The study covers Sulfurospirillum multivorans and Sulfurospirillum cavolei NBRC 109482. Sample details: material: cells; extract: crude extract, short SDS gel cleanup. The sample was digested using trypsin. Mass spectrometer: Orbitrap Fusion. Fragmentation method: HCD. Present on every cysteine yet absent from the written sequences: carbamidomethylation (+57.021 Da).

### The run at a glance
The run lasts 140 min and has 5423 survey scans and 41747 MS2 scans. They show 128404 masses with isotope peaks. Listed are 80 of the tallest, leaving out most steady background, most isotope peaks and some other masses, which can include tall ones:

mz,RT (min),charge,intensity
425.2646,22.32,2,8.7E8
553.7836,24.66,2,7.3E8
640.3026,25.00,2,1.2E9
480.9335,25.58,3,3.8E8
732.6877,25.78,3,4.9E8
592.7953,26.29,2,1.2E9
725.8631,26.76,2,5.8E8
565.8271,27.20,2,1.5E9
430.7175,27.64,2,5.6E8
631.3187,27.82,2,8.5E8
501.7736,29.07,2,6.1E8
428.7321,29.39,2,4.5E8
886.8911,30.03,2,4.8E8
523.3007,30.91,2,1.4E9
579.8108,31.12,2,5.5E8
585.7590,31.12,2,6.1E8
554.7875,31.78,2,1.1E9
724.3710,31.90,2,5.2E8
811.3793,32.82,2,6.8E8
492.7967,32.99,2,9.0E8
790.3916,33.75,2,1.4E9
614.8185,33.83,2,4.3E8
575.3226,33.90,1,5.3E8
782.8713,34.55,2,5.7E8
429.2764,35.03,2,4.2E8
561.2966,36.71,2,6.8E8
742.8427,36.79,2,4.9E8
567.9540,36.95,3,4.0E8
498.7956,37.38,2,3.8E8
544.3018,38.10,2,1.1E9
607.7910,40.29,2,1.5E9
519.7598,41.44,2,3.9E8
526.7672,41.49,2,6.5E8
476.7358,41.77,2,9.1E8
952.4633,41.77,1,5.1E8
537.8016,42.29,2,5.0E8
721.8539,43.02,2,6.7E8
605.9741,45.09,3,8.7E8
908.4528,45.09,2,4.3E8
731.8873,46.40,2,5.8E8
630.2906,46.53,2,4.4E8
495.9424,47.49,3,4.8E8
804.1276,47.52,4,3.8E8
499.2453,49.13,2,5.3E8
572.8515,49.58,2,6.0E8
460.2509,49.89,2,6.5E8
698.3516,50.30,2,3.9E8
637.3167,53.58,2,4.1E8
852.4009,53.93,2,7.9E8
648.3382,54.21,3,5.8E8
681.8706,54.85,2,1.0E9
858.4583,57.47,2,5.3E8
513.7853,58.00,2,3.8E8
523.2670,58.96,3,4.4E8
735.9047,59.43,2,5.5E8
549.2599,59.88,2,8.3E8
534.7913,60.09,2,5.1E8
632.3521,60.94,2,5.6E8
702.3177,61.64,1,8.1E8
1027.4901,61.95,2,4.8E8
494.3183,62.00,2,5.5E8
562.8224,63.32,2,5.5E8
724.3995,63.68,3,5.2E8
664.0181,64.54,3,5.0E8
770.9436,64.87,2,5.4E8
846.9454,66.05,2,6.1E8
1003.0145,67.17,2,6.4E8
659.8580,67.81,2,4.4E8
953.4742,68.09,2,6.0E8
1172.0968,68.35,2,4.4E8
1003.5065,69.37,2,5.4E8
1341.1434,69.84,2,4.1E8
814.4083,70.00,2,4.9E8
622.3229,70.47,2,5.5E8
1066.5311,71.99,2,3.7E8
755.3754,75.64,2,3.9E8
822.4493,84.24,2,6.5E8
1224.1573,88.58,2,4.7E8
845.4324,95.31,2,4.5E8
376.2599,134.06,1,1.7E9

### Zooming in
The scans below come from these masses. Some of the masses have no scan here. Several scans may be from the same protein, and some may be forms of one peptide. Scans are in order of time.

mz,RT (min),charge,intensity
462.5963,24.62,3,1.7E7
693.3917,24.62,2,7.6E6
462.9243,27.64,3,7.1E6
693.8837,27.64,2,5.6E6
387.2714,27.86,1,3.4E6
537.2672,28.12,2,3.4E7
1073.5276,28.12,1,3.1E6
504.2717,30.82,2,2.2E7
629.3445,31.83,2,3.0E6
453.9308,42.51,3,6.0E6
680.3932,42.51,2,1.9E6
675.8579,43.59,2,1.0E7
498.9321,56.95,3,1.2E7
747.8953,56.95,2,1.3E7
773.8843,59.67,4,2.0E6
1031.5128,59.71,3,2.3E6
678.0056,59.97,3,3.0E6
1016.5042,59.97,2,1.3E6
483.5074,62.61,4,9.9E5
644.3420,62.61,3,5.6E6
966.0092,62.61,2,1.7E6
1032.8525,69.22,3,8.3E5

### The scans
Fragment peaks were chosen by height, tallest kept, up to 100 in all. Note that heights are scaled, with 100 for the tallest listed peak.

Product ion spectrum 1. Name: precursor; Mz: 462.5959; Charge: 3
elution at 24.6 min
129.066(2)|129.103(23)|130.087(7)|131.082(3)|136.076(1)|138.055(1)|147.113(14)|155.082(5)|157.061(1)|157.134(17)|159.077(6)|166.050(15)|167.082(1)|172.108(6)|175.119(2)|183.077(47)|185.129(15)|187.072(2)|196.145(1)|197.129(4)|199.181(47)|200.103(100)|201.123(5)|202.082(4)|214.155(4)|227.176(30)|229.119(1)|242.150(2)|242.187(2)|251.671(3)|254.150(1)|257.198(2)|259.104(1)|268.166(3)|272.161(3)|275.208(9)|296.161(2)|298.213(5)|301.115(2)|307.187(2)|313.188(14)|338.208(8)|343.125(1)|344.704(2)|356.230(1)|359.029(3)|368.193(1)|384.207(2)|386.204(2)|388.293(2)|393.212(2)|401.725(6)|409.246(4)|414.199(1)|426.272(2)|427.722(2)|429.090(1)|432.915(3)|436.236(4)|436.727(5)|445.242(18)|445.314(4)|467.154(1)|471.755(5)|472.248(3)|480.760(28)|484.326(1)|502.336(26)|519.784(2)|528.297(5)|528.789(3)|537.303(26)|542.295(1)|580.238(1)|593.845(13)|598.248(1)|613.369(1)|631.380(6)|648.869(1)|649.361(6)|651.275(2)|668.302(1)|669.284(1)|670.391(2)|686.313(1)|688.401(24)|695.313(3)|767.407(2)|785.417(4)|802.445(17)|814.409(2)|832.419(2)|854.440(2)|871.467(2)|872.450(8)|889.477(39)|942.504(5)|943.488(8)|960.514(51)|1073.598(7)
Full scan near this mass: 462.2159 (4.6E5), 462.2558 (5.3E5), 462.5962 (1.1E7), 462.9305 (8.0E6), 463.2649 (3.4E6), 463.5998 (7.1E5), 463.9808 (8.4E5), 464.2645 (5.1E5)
Explained peaks:
129.103: y1-H2O
130.087: y1-NH3
131.082: internal AS-CO
147.113: y1
157.134: internal LA-CO
159.077: internal AS
172.108: a2
183.077: b2-NH3
185.129: internal LA
187.072: internal GE
199.181: internal IL-CO
200.103: b2
202.082: internal SN
214.155: internal QI-CO
227.176: internal IL
242.150: internal QI
242.187: internal LK
251.671: y5 2+
254.150: internal LAS-H2O
257.198: y2-H2O
259.104: internal SNG
272.161: internal LAS
275.208: y2
296.161: b3-NH3
298.213: internal ILA
301.115: internal NGE
307.187: y6-H2O 2+
313.188: b3
344.704: y7 2+
356.230: internal GGLK
386.204: internal LASN
388.293: y3
393.212: y8-NH3 2+
401.725: y8 2+
409.246: b4-NH3
426.272: b4
436.236: y9-H2O 2+
436.727: y9-NH3 2+
445.242: y9 2+
445.314: y4
471.755: y10-H2O 2+
472.248: y10-NH3 2+
480.760: y10 2+
502.336: y5
528.297: y11-H2O 2+
528.789: y11-NH3 2+
537.303: y11 2+
593.845: y12 2+
613.369: y6-H2O
631.380: y6
648.869: y13-H2O 2+
649.361: y13-NH3 2+
670.391: y7-H2O
688.401: y7
785.417: y8-NH3
802.445: y8
871.467: y9-H2O
872.450: y9-NH3
889.477: y9
942.504: y10-H2O
943.488: y10-NH3
960.514: y10
1073.598: y11
Putative IDs:
* AQILASNGEGGLKK (confident, 99%)

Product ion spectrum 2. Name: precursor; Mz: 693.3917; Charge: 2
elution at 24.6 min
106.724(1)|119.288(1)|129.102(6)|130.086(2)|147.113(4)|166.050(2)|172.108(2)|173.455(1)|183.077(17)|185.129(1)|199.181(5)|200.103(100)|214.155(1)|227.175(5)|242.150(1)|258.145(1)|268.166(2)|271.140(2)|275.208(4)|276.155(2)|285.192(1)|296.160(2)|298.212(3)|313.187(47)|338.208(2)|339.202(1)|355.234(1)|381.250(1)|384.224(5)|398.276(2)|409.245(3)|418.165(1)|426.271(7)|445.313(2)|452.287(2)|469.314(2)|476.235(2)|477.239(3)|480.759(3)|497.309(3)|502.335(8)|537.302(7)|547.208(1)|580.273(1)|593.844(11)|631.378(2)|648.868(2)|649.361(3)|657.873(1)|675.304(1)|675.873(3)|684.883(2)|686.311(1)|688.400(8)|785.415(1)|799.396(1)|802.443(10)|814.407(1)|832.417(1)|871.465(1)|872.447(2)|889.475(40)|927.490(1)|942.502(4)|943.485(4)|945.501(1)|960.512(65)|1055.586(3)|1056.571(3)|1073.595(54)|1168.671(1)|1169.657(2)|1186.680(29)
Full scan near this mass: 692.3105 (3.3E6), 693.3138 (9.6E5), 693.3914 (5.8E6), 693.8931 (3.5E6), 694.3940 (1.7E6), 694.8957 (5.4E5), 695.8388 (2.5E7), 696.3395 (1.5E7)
The same neutral mass as scan 1, in a different charge state and at about the same time. Recurring here: scan 1's y7, y8, y9, y10, y10 2+, y11, y11 2+ and y12 2+.
Explained peaks:
129.102: y1-H2O
130.086: y1-NH3
147.113: y1
172.108: a2
183.077: b2-NH3
185.129: internal LA
199.181: internal IL-CO
200.103: b2
214.155: internal QI-CO
227.175: internal IL
242.150: internal QI
275.208: y2
285.192: a3
296.160: b3-NH3
298.212: internal ILA
313.187: b3
355.234: internal QIL
398.276: a4
409.245: b4-NH3
426.271: b4
445.313: y4
469.314: a5
480.759: y10 2+
497.309: b5
502.335: y5
537.302: y11 2+
593.844: y12 2+
631.378: y6
648.868: y13-H2O 2+
649.361: y13-NH3 2+
657.873: y13 2+
684.883: precursor-NH3 2+
688.400: y7
785.415: y8-NH3
802.443: y8
871.465: y9-H2O
872.447: y9-NH3
889.475: y9
942.502: y10-H2O
943.485: y10-NH3
960.512: y10
1055.586: y11-H2O
1056.571: y11-NH3
1073.595: y11
1168.671: y12-H2O
1169.657: y12-NH3
1186.680: y12
Putative IDs:
* AQILASNGEGGLKK (confident, 99%)

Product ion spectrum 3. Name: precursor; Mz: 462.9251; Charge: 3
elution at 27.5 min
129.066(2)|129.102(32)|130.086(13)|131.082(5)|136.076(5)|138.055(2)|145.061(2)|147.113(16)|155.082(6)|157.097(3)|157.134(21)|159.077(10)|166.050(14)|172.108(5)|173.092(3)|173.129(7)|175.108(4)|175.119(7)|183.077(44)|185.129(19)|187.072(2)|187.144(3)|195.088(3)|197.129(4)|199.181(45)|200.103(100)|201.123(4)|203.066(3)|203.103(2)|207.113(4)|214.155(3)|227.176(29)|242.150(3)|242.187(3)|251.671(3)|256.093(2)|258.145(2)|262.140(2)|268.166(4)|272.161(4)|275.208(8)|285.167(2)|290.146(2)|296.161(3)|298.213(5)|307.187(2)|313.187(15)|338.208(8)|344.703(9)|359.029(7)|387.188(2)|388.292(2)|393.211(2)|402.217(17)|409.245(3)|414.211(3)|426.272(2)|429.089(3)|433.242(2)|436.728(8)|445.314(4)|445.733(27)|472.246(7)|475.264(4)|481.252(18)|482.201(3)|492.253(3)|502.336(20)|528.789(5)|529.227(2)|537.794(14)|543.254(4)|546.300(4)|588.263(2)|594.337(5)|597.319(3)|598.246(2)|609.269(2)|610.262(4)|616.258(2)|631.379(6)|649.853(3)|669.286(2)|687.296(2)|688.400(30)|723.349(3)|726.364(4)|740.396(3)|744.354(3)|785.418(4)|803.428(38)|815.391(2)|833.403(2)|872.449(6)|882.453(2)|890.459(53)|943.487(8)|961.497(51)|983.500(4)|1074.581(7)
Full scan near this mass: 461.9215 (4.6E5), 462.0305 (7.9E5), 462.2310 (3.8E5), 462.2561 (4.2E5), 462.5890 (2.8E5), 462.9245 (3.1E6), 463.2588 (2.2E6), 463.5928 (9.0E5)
Relative to scan 2, this peptide measures about 0.98 Da heavier. The peaks in common include that scan's b3, b4, y1, y2, y4, y5, y6 and y7. Shifted by that mass, divided by the ion's charge: that scan's y8 to 803.428, y9 to 890.459, y10 to 961.497, y10 2+ to 481.252, y11 to 1074.581.
Explained peaks:
129.102: y1-H2O
130.086: y1-NH3
131.082: internal AS-CO
147.113: y1
157.134: internal LA-CO
159.077: internal AS
172.108: a2
183.077: b2-NH3
185.129: internal LA
187.072: internal GE
199.181: internal IL-CO
200.103: b2
203.066: internal SN(+0.98)
214.155: internal QI-CO
227.176: internal IL
242.150: internal QI
242.187: internal LK
251.671: y5 2+
272.161: internal LAS
275.208: y2
296.161: b3-NH3
298.213: internal ILA
307.187: y6-H2O 2+
313.187: b3
344.703: y7 2+
387.188: internal LASN(+0.98)
388.292: y3
393.211: y8-H2O 2+
402.217: y8 2+
409.245: b4-NH3
426.272: b4
436.728: y9-H2O 2+
445.314: y4
445.733: y9 2+
472.246: y10-H2O 2+
481.252: y10 2+
502.336: y5
528.789: y11-H2O 2+
537.794: y11 2+
594.337: y12 2+
631.379: y6
649.853: y13-NH3 2+
688.400: y7
785.418: y8-H2O
803.428: y8
872.449: y9-H2O
890.459: y9
943.487: y10-H2O
961.497: y10
1074.581: y11
Putative IDs:
* AQILASN(+0.98)GEGGLKK (confident, 99%)

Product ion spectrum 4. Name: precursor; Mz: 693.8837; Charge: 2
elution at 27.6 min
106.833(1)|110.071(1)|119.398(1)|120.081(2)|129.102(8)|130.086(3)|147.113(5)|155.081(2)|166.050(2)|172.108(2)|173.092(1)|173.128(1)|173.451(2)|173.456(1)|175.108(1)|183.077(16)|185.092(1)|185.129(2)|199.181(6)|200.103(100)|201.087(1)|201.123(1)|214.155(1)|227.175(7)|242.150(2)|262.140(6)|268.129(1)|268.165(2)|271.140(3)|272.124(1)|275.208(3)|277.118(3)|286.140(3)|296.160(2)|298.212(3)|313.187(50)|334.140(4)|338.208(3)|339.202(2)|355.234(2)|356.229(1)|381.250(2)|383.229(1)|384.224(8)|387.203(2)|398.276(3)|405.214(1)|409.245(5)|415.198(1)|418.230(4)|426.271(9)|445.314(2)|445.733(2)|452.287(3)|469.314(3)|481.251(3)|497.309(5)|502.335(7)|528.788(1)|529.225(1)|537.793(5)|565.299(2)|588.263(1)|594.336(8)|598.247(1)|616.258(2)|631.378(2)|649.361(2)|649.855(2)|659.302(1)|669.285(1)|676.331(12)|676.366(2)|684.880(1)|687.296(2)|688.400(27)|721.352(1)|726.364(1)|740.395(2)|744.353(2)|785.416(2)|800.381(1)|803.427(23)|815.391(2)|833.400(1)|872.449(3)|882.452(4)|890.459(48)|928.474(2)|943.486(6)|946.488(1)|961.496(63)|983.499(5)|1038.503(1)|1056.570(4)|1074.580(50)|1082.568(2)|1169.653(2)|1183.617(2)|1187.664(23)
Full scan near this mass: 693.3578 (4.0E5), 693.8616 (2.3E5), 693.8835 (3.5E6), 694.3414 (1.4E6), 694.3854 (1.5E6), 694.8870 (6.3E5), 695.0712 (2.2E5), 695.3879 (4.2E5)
The same neutral mass as scan 3, in a different charge state and at about the same time. Recurring here: that scan's y8, y9, y9 2+, y10, y10 2+, y11, y11 2+ and y12 2+.
Explained peaks:
129.102: y1-H2O
130.086: y1-NH3
147.113: y1
172.108: a2
183.077: b2-NH3
185.129: internal LA
199.181: internal IL-CO
200.103: b2
214.155: internal QI-CO
227.175: internal IL
242.150: internal QI
275.208: y2
296.160: b3-NH3
298.212: internal ILA
313.187: b3
355.234: internal QIL
356.229: internal GGLK
398.276: a4
409.245: b4-NH3
426.271: b4
445.314: y4
445.733: y9 2+
469.314: a5
481.251: y10 2+
497.309: b5
502.335: y5
528.788: y11-H2O 2+
537.793: y11 2+
594.336: y12 2+
631.378: y6
649.361: y13-H2O 2+
649.855: y13-NH3 2+
684.880: precursor-H2O 2+
688.400: y7
785.416: y8-H2O
803.427: y8
872.449: y9-H2O
890.459: y9
943.486: y10-H2O
961.496: y10
1056.570: y11-H2O
1074.580: y11
1169.653: y12-H2O
1187.664: y12
Putative IDs:
* AQILASN(+0.98)GEGGLKK (confident, 99%)

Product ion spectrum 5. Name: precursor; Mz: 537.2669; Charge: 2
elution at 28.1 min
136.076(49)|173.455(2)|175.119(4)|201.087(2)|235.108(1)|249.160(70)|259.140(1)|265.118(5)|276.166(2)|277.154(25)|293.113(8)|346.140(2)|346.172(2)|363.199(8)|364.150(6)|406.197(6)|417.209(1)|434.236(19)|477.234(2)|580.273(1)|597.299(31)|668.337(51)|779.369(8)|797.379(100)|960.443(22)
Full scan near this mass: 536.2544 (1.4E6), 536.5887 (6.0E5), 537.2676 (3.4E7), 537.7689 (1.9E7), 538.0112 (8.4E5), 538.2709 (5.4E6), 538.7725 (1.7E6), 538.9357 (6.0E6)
Explained peaks:
136.076: imm. Y
175.119: y1
201.087: internal EA
235.108: internal AY
249.160: a2
265.118: internal YE-CO
276.166: y2
277.154: b2
293.113: internal YE
346.140: internal YEA-H2O
346.172: y3-NH3
363.199: y3
364.150: internal YEA
406.197: b3
417.209: y4-NH3
434.236: y4
477.234: b4
580.273: y5-NH3
597.299: y5
668.337: y6
779.369: y7-H2O
797.379: y7
960.443: y8
Putative IDs:
* LYEAYASTR (confident, 99%)

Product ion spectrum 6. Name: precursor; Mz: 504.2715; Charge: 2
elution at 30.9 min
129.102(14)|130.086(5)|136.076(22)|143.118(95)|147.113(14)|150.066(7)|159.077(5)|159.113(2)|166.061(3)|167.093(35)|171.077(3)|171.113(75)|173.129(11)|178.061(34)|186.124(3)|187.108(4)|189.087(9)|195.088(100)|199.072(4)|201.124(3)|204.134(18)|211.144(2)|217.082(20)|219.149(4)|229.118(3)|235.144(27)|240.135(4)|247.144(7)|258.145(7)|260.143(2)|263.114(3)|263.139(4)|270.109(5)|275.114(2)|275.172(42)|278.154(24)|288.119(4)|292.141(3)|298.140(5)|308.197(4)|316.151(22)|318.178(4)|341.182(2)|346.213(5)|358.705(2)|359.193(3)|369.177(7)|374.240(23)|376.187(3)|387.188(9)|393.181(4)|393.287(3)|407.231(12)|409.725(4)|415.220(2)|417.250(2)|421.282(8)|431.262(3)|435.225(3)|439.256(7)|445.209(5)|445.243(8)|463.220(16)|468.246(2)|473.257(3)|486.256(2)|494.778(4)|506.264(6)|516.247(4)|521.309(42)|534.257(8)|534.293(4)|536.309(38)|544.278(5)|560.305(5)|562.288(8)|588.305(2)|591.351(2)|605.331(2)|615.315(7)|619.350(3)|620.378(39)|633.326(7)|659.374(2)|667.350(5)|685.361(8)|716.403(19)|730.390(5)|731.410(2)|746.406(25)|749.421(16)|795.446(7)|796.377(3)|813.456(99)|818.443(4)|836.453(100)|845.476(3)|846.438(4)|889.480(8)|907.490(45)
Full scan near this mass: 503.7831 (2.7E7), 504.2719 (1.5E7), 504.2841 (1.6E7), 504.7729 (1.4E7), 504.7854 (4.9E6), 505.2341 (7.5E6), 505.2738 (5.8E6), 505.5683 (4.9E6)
Explained peaks:
129.102: y1-H2O
130.086: y1-NH3
147.113: y1
167.093: a2
195.088: b2
260.143: y2-H2O
278.154: y2
292.141: b3
308.197: internal PPL
358.705: y6 2+
393.181: y3
407.231: y7 2+
421.282: internal PPLI
439.256: internal PLID
506.264: y4
536.309: internal PPLID
619.350: y5
667.350: internal PPLIDM
716.403: y6
730.390: b7
795.446: y7-H2O
813.456: y7
Putative IDs:
* GHPPLIDMK (confident, 99%)
Apparently also in the isolation window: VASEVFVAGK, charge 2, m/z 503.78; its peaks: b2 171.113, y2 204.134, b3 258.145, y3 275.172, y4 374.240, b4 387.188, b5 486.256, y5 521.309, y6 620.378, b6 633.326, y7 749.421, y8 836.453, y9 907.490

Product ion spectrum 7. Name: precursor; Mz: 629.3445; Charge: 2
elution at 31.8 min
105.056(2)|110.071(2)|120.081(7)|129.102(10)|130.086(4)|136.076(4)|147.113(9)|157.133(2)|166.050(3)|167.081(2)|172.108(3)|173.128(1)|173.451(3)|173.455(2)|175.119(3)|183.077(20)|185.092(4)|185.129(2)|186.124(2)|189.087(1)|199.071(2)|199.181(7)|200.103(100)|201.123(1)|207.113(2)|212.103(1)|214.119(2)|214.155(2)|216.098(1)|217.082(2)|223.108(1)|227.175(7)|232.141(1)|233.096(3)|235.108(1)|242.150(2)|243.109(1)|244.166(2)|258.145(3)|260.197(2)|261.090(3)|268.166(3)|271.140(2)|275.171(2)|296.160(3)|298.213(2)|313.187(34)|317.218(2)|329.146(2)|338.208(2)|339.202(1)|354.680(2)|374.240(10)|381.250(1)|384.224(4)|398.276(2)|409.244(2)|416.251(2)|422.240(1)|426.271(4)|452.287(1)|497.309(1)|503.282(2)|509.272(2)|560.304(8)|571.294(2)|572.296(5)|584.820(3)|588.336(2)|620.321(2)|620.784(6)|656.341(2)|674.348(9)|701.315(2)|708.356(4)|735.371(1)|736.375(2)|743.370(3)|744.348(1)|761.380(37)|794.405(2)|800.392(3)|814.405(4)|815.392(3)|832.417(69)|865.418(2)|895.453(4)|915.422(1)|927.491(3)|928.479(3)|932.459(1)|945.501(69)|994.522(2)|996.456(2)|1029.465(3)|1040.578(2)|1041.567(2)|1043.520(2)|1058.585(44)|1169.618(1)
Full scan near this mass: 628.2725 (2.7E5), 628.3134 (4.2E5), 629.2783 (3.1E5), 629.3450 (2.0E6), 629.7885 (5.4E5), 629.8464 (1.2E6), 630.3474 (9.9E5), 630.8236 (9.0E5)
Relative to scan 1, this peptide measures about 128.09 Da lighter. Shared peaks include that scan's b2, b3, b4 and y1. Moved by the same mass: that scan's y3 to 260.197 (y2 here), y4 to 317.218 (y3 here), y5 to 374.240 (y4 here), y6 to 503.282 (y5 here), y7 to 560.304 (y6 here).
Explained peaks:
129.102: y1-H2O
130.086: y1-NH3
147.113: y1
157.133: internal LA-CO
172.108: a2
183.077: b2-NH3
185.129: internal LA
199.181: internal IL-CO
200.103: b2
214.155: internal QI-CO
227.175: internal IL
242.150: internal QI
260.197: y2
296.160: b3-NH3
298.213: internal ILA
313.187: b3
317.218: y3
374.240: y4
398.276: a4
409.244: b4-NH3
426.271: b4
497.309: b5
503.282: y5
560.304: y6
584.820: y12-H2O 2+
656.341: y7-H2O
674.348: y7
743.370: y8-H2O
744.348: y8-NH3
761.380: y8
814.405: y9-H2O
815.392: y9-NH3
832.417: y9
927.491: y10-H2O
928.479: y10-NH3
945.501: y10
1040.578: y11-H2O
1041.567: y11-NH3
1058.585: y11
1169.618: y12-NH3
Putative IDs:
* AQILASNGEGGLK (confident, 99%)

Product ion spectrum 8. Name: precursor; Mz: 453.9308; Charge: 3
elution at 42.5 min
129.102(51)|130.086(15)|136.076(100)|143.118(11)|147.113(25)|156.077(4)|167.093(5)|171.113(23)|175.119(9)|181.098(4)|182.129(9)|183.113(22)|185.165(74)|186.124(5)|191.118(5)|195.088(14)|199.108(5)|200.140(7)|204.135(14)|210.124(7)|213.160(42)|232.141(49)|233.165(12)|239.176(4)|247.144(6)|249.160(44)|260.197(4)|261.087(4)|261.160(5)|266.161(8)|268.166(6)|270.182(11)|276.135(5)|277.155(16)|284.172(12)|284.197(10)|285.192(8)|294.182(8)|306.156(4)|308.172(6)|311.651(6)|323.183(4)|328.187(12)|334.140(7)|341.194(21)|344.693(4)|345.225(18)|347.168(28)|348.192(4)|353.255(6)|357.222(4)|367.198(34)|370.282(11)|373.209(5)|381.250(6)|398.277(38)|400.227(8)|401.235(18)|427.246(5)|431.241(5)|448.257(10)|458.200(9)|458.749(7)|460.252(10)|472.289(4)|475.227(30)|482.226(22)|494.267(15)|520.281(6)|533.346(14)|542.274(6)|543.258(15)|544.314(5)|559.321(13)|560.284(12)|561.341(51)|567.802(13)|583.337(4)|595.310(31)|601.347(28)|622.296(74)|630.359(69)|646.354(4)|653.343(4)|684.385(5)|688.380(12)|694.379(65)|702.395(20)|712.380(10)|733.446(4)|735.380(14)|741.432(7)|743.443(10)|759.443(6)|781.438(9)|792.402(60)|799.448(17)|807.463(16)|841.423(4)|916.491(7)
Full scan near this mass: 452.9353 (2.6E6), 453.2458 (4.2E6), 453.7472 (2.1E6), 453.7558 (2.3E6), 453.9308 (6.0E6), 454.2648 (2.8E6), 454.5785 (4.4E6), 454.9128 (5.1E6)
Explained peaks:
129.102: y1-H2O
130.086: y1-NH3
136.076: imm. Y
147.113: y1
186.124: b2
266.161: y2-H2O
268.166: b3-NH3
270.182: internal GVI
284.172: y2
285.192: b3
308.172: internal LGH
323.183: y3-H2O
341.194: y3
370.282: a4
381.250: b4-NH3
398.277: b4
400.227: y7 2+
448.257: precursor-NH3 3+
533.346: a5
544.314: b5-NH3
561.341: b5
601.347: y5
653.343: internal PTFLGH
684.385: y6-H2O
702.395: y6
741.432: b7-H2O
759.443: b7
781.438: y7-H2O
799.448: y7
Putative IDs:
* KGVIYPTFLGHK (confident, 99%)
Apparently also in the isolation window: YLAVDLGR, charge 2, m/z 453.76; its peaks: y1 175.119, y2 232.141, b2 277.155, y3 345.225, b3 348.192, y4 460.252, y5 559.321, y6 630.359, y7 743.443

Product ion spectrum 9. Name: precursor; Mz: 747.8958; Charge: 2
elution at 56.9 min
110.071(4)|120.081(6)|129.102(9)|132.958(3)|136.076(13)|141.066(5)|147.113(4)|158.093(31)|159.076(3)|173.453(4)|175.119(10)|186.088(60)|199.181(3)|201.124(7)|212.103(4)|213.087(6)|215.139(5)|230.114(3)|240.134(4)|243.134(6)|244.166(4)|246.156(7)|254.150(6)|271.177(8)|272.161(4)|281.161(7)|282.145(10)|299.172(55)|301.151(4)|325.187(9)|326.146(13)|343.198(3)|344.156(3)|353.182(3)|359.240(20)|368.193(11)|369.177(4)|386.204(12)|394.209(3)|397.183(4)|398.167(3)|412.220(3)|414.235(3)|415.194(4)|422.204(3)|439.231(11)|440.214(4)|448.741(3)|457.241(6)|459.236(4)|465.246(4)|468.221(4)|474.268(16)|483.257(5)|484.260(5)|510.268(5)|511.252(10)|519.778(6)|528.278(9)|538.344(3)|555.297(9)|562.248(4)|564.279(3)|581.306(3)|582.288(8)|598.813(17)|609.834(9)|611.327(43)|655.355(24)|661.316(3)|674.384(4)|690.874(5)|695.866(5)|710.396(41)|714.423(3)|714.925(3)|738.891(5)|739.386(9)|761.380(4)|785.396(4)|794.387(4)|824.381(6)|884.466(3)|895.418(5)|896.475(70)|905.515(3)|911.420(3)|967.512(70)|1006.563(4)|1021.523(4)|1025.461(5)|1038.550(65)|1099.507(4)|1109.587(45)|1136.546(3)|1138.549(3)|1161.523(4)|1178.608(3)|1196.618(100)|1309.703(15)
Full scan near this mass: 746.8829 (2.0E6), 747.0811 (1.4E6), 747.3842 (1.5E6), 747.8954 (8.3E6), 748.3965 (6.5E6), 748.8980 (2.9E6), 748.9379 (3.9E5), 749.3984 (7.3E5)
Explained peaks:
110.071: imm. H
141.066: internal SA-H2O
158.093: a2
159.076: internal SA
175.119: y1
186.088: b2
201.124: internal LS
212.103: internal SAA-H2O
230.114: internal SAA
246.156: y2
254.150: internal ALS-H2O
271.177: a3
272.161: internal ALS
281.161: b3-H2O
282.145: b3-NH3
299.172: b3
301.151: internal SAAA
343.198: internal ALSA
359.240: y3
368.193: b4-H2O
369.177: b4-NH3
386.204: b4
439.231: b5-H2O
440.214: b5-NH3
448.741: y7 2+
457.241: b5
465.246: internal VHDI
474.268: y4
484.260: y8 2+
510.268: b6-H2O
511.252: b6-NH3
519.778: y9 2+
528.278: b6
555.297: y10 2+
581.306: b7-H2O
582.288: b7-NH3
598.813: y11 2+
611.327: y5
655.355: y12 2+
690.874: y13 2+
710.396: y6
738.891: precursor-H2O 2+
739.386: precursor-NH3 2+
785.396: b8
884.466: b9
896.475: y7
967.512: y8
1021.523: b10
1038.550: y9
1109.587: y10
1136.546: b11
1178.608: y11-H2O
1196.618: y11
1309.703: y12
Putative IDs:
* NALSAAAWVHDIAR (confident, 99%)

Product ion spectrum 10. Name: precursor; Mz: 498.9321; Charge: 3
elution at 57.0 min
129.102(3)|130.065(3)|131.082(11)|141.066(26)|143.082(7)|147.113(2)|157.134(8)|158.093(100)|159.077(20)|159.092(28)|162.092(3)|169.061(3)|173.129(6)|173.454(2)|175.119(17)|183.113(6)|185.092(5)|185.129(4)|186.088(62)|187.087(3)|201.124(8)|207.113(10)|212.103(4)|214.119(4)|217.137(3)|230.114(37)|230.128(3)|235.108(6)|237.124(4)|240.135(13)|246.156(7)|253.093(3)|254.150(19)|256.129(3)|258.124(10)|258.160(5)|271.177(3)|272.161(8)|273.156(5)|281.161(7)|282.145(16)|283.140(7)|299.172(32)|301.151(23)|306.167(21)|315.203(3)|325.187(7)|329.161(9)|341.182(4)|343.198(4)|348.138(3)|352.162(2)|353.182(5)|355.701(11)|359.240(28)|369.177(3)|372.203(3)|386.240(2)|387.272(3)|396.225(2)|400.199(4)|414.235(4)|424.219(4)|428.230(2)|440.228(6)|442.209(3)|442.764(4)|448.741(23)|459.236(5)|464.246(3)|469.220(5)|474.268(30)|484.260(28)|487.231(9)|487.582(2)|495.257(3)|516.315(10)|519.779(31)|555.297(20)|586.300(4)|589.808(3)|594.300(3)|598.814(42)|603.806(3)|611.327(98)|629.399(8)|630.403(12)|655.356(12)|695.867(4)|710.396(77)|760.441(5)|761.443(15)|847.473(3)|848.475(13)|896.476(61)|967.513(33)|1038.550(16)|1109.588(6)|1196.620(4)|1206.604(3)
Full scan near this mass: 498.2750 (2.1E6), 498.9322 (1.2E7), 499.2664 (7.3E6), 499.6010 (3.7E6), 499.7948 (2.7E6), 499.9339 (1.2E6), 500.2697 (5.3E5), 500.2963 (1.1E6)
Same neutral mass as scan 9, in a different charge state and at about the same time. Shared peaks include that scan's y8 2+, y9, y9 2+, y10, y10 2+, y11, y11 2+ and y12 2+.
Explained peaks:
131.082: internal SA-CO
141.066: internal SA-H2O
143.082: internal AA
157.134: internal AL-CO
158.093: a2
159.077: internal SA
159.092: imm. W
169.061: b2-NH3
173.129: internal LS-CO
175.119: y1
183.113: internal LS-H2O
185.129: internal AL
186.088: b2
201.124: internal LS
212.103: internal SAA-H2O
214.119: internal AAA
230.114: internal SAA
230.128: internal AW-CO
246.156: y2
253.093: internal HD
254.150: internal ALS-H2O
258.124: internal AW
271.177: a3
272.161: internal ALS
281.161: b3-H2O
282.145: b3-NH3
299.172: b3
301.151: internal SAAA
306.167: y5 2+
329.161: internal AAW
343.198: internal ALSA
352.162: internal VHD
355.701: y6 2+
359.240: y3
369.177: b4-NH3
400.199: internal AAAW
428.230: internal AAWV
440.228: y7-NH3 2+
448.741: y7 2+
474.268: y4
484.260: y8 2+
519.779: y9 2+
555.297: y10 2+
589.808: y11-H2O 2+
594.300: y5-NH3
598.814: y11 2+
611.327: y5
655.356: y12 2+
710.396: y6
896.476: y7
967.513: y8
1038.550: y9
1109.588: y10
1196.620: y11
Putative IDs:
* NALSAAAWVHDIAR (confident, 99%)

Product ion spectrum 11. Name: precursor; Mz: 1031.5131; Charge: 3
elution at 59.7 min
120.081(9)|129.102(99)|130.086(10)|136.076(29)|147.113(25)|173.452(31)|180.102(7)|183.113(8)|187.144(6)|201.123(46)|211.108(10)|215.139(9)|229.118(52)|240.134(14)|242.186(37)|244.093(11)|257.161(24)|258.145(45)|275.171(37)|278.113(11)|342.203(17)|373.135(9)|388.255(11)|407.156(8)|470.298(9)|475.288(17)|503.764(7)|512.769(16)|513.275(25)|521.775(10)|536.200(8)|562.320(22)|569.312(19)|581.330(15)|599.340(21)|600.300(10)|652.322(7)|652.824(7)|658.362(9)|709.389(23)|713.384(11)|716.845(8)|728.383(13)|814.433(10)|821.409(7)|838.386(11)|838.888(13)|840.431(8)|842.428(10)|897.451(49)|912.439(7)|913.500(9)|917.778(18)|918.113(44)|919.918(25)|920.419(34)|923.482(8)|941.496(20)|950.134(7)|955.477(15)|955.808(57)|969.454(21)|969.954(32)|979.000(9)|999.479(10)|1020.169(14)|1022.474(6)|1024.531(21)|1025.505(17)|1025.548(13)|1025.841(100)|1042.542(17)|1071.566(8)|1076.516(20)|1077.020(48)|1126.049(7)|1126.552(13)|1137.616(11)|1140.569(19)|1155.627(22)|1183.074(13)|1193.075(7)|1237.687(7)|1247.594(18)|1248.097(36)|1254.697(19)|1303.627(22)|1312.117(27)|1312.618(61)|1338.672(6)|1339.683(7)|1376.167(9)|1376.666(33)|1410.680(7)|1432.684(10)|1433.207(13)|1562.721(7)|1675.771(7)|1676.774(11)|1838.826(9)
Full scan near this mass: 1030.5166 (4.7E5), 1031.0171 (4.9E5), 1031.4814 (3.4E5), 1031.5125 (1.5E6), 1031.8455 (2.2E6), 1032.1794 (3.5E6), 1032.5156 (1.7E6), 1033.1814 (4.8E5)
Explained peaks:
120.081: imm. F
129.102: y1-H2O
130.086: y1-NH3
136.076: imm. Y
147.113: y1
187.144: internal TI-CO
201.123: a2
211.108: b2-H2O
215.139: internal TI
229.118: b2
242.186: internal LK
244.093: internal EN
257.161: y2-H2O
258.145: y2-NH3
275.171: y2
278.113: internal YN
342.203: b3
373.135: internal EEN
388.255: y3
407.156: internal YNE
470.298: b4
475.288: y4
512.769: b9-H2O 2+
513.275: y9 2+
521.775: b9 2+
536.200: internal YNEE
562.320: y5
569.312: b10-H2O 2+
581.330: b5-H2O
599.340: b5
652.322: y11 2+
652.824: y11 2+ isotope
709.389: y6
716.845: y12 2+
728.383: b6
814.433: a7
838.386: y14 2+
838.888: y14 2+ isotope
840.431: y7
842.428: b7
897.451: y8
913.500: a8
917.778: y23 3+
918.113: y23 3+ isotope
919.918: y15 2+
920.419: y15 2+ isotope
923.482: b8-H2O
941.496: b8
955.477: y24 3+
969.454: y16 2+
969.954: y16 2+ isotope
1024.531: b9-H2O
1025.505: precursor-H2O 3+
1025.548: y9
1025.841: precursor-NH3 3+
1042.542: b9
1076.516: y18 2+
1077.020: y18 2+ isotope
1126.049: y19 2+
1126.552: y19 2+ isotope
1137.616: b10-H2O
1140.569: y10
1155.627: b10
1183.074: y20 2+
1247.594: y21 2+
1248.097: y21 2+ isotope
1254.697: b11
1303.627: y11
1312.117: y22 2+
1312.618: y22 2+ isotope
1376.167: y23 2+
1432.684: y12
1675.771: y14
1676.774: y14 isotope
1838.826: y15
Putative IDs:
* EVLKEENVTIVYNEEYDKGMFSSIQK (confident, 99%)

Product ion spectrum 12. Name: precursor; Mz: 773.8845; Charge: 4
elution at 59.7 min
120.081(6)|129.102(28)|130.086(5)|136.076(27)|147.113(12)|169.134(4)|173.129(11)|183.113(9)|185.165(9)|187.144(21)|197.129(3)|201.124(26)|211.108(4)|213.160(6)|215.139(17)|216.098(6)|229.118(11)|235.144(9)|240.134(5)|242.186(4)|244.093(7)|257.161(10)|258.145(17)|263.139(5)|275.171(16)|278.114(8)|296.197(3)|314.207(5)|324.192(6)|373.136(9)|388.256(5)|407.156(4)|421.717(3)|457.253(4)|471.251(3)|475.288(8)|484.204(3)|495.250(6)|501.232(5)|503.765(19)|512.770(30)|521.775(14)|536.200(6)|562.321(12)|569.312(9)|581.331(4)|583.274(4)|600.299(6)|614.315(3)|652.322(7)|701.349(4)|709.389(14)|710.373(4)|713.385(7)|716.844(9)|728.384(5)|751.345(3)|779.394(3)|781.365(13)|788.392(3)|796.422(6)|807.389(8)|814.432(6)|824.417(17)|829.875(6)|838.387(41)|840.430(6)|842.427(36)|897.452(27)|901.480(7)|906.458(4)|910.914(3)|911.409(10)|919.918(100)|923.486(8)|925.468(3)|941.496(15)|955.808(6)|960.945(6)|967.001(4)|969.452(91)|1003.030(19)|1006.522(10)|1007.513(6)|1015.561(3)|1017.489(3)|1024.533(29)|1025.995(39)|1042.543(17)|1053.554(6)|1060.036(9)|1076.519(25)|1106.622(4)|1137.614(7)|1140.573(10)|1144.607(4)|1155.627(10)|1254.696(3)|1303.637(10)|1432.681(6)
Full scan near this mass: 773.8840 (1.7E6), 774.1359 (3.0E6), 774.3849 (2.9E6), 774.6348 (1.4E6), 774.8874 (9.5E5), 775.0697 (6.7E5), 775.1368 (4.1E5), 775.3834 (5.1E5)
Same neutral mass as scan 11, in a different charge state and at about the same time. Shared peaks include scan 11's y11, y11 2+, y12, y12 2+, y14 2+, y15 2+, y16 2+ and y18 2+.
Explained peaks:
120.081: imm. F
129.102: y1-H2O
130.086: y1-NH3
136.076: imm. Y
147.113: y1
185.165: internal VL-CO
187.144: internal TI-CO
197.129: internal TI-H2O
201.124: a2
211.108: b2-H2O
213.160: internal VL
215.139: internal TI
216.098: internal EN-CO
229.118: b2
235.144: internal VY-CO
242.186: internal LK
244.093: internal EN
257.161: y2-H2O
258.145: y2-NH3
263.139: internal VY
275.171: y2
278.114: internal YN
314.207: a3
324.192: b3-H2O
373.136: internal EEN
388.256: y3
407.156: internal YNE
421.717: b7 2+
471.251: b8 2+
475.288: y4
501.232: internal KEEN
512.770: b9-H2O 2+
521.775: b9 2+
536.200: internal YNEE
562.321: y5
569.312: b10-H2O 2+
581.331: b5-H2O
652.322: y11 2+
709.389: y6
710.373: b6-H2O
716.844: y12 2+
728.384: b6
781.365: y13 2+
814.432: a7
824.417: b7-H2O
829.875: y14-NH3 2+
838.387: y14 2+
840.430: y7
842.427: b7
897.452: y8
910.914: y15-H2O 2+
911.409: y15-NH3 2+
919.918: y15 2+
923.486: b8-H2O
941.496: b8
960.945: y16-NH3 2+
969.452: y16 2+
1017.489: y17-NH3 2+
1024.533: b9-H2O
1025.995: y17 2+
1042.543: b9
1076.519: y18 2+
1137.614: b10-H2O
1140.573: y10
1155.627: b10
1254.696: b11
1303.637: y11
1432.681: y12
Putative IDs:
* EVLKEENVTIVYNEEYDKGMFSSIQK (confident, 99%)

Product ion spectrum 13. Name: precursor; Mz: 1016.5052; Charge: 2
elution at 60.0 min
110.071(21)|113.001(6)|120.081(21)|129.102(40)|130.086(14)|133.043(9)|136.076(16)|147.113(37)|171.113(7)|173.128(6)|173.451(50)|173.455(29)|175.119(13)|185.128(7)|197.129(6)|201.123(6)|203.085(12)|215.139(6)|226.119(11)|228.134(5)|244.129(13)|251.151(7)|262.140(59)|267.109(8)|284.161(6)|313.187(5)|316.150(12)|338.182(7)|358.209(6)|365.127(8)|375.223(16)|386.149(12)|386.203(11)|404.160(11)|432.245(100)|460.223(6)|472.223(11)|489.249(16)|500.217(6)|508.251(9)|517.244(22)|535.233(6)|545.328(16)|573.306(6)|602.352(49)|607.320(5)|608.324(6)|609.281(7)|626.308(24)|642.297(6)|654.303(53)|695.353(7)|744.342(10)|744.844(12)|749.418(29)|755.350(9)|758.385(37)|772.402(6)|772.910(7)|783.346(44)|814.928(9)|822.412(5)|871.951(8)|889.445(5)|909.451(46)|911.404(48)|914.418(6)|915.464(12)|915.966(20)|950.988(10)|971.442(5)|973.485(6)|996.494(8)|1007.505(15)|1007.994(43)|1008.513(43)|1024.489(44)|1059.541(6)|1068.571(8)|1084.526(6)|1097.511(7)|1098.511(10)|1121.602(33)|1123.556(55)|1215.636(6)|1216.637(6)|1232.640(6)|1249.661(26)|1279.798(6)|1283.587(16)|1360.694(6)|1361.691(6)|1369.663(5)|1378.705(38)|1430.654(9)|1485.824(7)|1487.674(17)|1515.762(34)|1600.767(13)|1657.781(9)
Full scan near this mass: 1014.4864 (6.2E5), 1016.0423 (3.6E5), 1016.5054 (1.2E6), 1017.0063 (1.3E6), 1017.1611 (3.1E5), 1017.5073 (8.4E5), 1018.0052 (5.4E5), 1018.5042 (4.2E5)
Explained peaks:
110.071: imm. H
120.081: imm. F
129.102: y1-H2O
130.086: y1-NH3
133.043: imm. C(cam)
147.113: y1
171.113: internal GI
203.085: b2
228.134: internal NL
244.129: y2-H2O
251.151: internal LH
262.140: y2
267.109: internal HE
365.127: internal CFG
375.223: y3
386.149: b4-H2O
386.203: internal ASNL
404.160: b4
432.245: y4
489.249: a5
500.217: b5-NH3
508.251: internal LHEQ
517.244: b5
545.328: y5
602.352: y6
626.308: a6
642.297: b11 2+
654.303: b6
744.342: b13 2+
744.844: b13 2+ isotope
749.418: y7
755.350: a7
758.385: y13 2+
783.346: b7
814.928: y14 2+
871.951: y15 2+
909.451: y8
911.404: b8
915.464: y16 2+
915.966: y16 2+ isotope
950.988: y17 2+
996.494: a9
1007.505: precursor-H2O 2+
1007.994: precursor-NH3 2+
1008.513: y9
1024.489: b9
1121.602: y10
1123.556: b10
1232.640: y11-NH3
1249.661: y11
1283.587: b11
1360.694: y12-H2O
1361.691: y12-H2O isotope
1378.705: y12
1430.654: b12
1487.674: b13
1515.762: y13
1600.767: b14
1657.781: b15
Putative IDs:
* MASNLHEQIVCFGIGIDK (confident, 99%)

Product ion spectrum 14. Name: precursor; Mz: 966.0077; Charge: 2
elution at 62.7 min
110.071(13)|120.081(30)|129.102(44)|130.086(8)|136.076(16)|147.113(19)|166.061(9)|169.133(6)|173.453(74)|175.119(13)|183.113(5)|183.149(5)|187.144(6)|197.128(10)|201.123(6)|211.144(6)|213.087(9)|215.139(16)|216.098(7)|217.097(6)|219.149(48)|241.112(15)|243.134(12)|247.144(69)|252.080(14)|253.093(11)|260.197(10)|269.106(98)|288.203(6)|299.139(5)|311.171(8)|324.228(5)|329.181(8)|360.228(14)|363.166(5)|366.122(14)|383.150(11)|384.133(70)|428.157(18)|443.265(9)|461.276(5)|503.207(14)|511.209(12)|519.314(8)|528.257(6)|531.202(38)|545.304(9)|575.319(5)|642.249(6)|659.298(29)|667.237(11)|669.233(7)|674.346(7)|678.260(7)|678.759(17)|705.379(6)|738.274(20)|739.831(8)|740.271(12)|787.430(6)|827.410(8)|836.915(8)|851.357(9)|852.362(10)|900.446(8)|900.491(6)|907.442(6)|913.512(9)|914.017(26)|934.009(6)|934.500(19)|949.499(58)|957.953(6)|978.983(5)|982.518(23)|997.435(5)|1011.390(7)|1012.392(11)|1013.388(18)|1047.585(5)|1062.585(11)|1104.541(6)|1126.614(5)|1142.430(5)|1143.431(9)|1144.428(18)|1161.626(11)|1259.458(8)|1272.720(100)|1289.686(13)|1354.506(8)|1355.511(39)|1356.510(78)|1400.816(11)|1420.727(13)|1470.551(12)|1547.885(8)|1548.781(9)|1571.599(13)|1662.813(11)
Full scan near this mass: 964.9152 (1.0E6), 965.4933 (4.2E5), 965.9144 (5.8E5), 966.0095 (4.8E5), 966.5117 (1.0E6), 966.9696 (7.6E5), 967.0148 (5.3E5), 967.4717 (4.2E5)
Explained peaks:
110.071: imm. H
120.081: imm. F
129.102: y1-H2O
130.086: y1-NH3
147.113: y1
241.112: a2
260.197: y2
269.106: b2
324.228: internal PLL
366.122: b3-H2O
384.133: b3
503.207: a4
519.314: y5
528.257: internal HDFK
531.202: b4
659.298: b5
705.379: y7
827.410: b15-H2O 2+
900.491: y16 2+
949.499: y9
982.518: b8
1062.585: y10
1272.720: y12
1400.816: y13
1547.885: y14
Putative IDs:
* MHDFKPLLPFGETSALK (confident, 99%)

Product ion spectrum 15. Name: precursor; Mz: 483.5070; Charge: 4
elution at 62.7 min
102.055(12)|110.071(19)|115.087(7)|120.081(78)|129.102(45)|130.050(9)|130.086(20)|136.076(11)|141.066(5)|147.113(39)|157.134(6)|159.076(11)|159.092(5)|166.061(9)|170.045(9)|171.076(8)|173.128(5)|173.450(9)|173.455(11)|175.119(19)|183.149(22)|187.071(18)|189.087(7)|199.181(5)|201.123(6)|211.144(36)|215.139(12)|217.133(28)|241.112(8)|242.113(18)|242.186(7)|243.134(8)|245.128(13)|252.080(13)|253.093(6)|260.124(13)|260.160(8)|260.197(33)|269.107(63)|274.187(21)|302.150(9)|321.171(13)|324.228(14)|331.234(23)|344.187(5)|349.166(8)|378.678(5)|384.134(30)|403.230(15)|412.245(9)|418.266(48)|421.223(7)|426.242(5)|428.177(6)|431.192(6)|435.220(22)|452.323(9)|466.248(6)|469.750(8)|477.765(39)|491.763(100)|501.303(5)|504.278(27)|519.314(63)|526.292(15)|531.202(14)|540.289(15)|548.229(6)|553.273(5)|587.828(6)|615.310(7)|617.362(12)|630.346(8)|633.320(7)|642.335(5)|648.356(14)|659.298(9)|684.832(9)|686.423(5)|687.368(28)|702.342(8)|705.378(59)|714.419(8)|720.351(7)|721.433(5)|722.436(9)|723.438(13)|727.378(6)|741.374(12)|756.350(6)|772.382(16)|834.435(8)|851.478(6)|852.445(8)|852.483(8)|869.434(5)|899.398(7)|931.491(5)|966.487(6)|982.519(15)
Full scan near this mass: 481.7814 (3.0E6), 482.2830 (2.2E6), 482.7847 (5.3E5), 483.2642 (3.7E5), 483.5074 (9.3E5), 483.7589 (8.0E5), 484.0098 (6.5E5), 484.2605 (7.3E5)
The same neutral mass as scan 14, at another charge and at about the same time. Recurring here: scan 14's b3, b4, b5, b8, y1, y2, y5 and y7.
Explained peaks:
102.055: imm. E
110.071: imm. H
120.081: imm. F
129.102: y1-H2O
130.086: y1-NH3
141.066: internal SA-H2O
147.113: y1
159.076: internal SA
171.076: internal TS-H2O
183.149: internal PL-CO
187.071: internal GE
189.087: internal TS
201.123: y4-NH3 2+
211.144: internal PL
217.133: internal PF-CO
241.112: a2
242.113: internal TSA-H2O
242.186: y2-H2O
245.128: internal PF
253.093: internal HD
260.124: internal TSA
260.160: y5 2+
260.197: y2
269.107: b2
302.150: internal PFG
324.228: internal PLL
331.234: y3
344.187: y7-H2O 2+
378.678: b6 2+
384.134: b3
418.266: y4
431.192: internal PFGE
435.220: b7 2+
452.323: internal KPLL
466.248: y9-H2O 2+
491.763: b8 2+
501.303: y5-H2O
519.314: y5
531.202: b4
540.289: b9 2+
630.346: y6-H2O
642.335: b11 2+
648.356: y6
659.298: b5
687.368: y7-H2O
705.378: y7
756.350: b6
834.435: y8-H2O
852.445: y8
869.434: b7
931.491: y9-H2O
982.519: b8
Putative IDs:
* MHDFKPLLPFGETSALK (confident, 99%)

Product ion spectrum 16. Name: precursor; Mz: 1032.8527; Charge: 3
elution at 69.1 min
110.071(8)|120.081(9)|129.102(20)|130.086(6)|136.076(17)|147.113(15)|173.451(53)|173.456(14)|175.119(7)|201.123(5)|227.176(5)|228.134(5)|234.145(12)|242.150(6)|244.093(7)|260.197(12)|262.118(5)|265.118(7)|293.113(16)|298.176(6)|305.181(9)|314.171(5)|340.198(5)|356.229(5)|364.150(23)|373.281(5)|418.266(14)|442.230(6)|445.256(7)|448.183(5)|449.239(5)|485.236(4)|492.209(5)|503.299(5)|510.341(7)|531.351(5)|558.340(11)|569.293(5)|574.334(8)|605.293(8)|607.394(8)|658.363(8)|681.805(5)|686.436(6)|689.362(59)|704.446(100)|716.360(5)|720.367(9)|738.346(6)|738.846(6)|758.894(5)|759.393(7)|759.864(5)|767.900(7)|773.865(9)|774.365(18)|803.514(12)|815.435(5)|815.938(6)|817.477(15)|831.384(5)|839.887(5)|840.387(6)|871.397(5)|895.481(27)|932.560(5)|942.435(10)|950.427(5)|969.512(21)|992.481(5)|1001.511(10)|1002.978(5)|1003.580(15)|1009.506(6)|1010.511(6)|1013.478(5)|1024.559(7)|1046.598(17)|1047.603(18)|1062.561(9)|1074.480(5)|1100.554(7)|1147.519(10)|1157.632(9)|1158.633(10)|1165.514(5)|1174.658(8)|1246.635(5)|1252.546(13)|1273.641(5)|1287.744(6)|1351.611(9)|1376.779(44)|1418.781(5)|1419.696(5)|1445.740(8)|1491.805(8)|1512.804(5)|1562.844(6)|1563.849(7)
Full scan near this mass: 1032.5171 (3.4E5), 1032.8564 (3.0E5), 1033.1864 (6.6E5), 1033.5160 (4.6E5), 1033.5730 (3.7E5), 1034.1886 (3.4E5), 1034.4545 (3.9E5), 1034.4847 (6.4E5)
Explained peaks:
110.071: imm. H
129.102: y1-H2O
130.086: y1-NH3
136.076: imm. Y
147.113: y1
242.150: internal ALG
260.197: y2
265.118: a2
293.113: b2
314.171: internal EAL
340.198: internal PNK
364.150: b3
373.281: y3
445.256: internal PPHI
485.236: internal LQNE
510.341: y4
558.340: internal PPHII
605.293: b6
607.394: y5
681.805: b12 2+
704.446: y6
738.346: b13 2+
738.846: b13 2+ isotope
773.865: b14 2+
774.365: b14 2+ isotope
803.514: y7
932.560: y8
1046.598: y9
1047.603: y9 isotope
1157.632: y10-NH3
1158.633: y10-NH3 isotope
1174.658: y10
1287.744: y11
1418.781: y12
Putative IDs:
* YEALGAPNKEECLAMMLQNEVPPHIIK isolated at M+1 (confident, 99%)

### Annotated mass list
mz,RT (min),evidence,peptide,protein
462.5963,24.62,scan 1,AQILASNGEGGLKK,Glycosyltransferase (A0AA86APP2)
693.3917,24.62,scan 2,AQILASNGEGGLKK,Glycosyltransferase (A0AA86APP2)
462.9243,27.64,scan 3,AQILASN(+0.98)GEGGLKK,Glycosyltransferase (A0AA86APP2)
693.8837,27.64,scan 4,AQILASN(+0.98)GEGGLKK,Glycosyltransferase (A0AA86APP2)
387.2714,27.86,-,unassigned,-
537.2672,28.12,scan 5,LYEAYASTR,Glycosyltransferase (A0AA86APP2)
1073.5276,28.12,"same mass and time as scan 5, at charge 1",LYEAYASTR,Glycosyltransferase (A0AA86APP2)
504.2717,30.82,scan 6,GHPPLIDMK,Glycosyltransferase (A0AA86APP2)
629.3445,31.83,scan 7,AQILASNGEGGLK,Glycosyltransferase (A0AA86APP2)
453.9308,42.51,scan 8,KGVIYPTFLGHK,Glycosyltransferase (A0AA86APP2)
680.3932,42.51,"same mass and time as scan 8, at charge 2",KGVIYPTFLGHK,Glycosyltransferase (A0AA86APP2)
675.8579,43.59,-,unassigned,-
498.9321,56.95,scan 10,NALSAAAWVHDIAR,Glycosyltransferase (A0AA86APP2)
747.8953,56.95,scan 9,NALSAAAWVHDIAR,Glycosyltransferase (A0AA86APP2)
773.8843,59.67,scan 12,EVLKEENVTIVYNEEYDKGMFSSIQK,Glycosyltransferase (A0AA86APP2)
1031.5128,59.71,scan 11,EVLKEENVTIVYNEEYDKGMFSSIQK,Glycosyltransferase (A0AA86APP2)
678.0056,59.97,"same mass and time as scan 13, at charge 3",MASNLHEQIVCFGIGIDK,Glycosyltransferase (A0AA86APP2)
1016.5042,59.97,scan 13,MASNLHEQIVCFGIGIDK,Glycosyltransferase (A0AA86APP2)
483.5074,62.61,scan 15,MHDFKPLLPFGETSALK,Glycosyltransferase (A0AA86APP2)
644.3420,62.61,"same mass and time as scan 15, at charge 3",MHDFKPLLPFGETSALK,Glycosyltransferase (A0AA86APP2)
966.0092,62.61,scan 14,MHDFKPLLPFGETSALK,Glycosyltransferase (A0AA86APP2)
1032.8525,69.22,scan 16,YEALGAPNKEECLAMMLQNEVPPHIIK isolated at M+1,Glycosyltransferase (A0AA86APP2)

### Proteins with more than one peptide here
- Scans 1, 2, 3, 4, 5, 6, 7, 8, 9, 10, 11, 12, 13, 14, 15 and 16: 10 peptides of Glycosyltransferase (SMUL_2093, A0AA86APP2). These scans cover residues 19-35, 62-87, 117-146, 149-162, 197-223 and 231-262 of its 368 residues.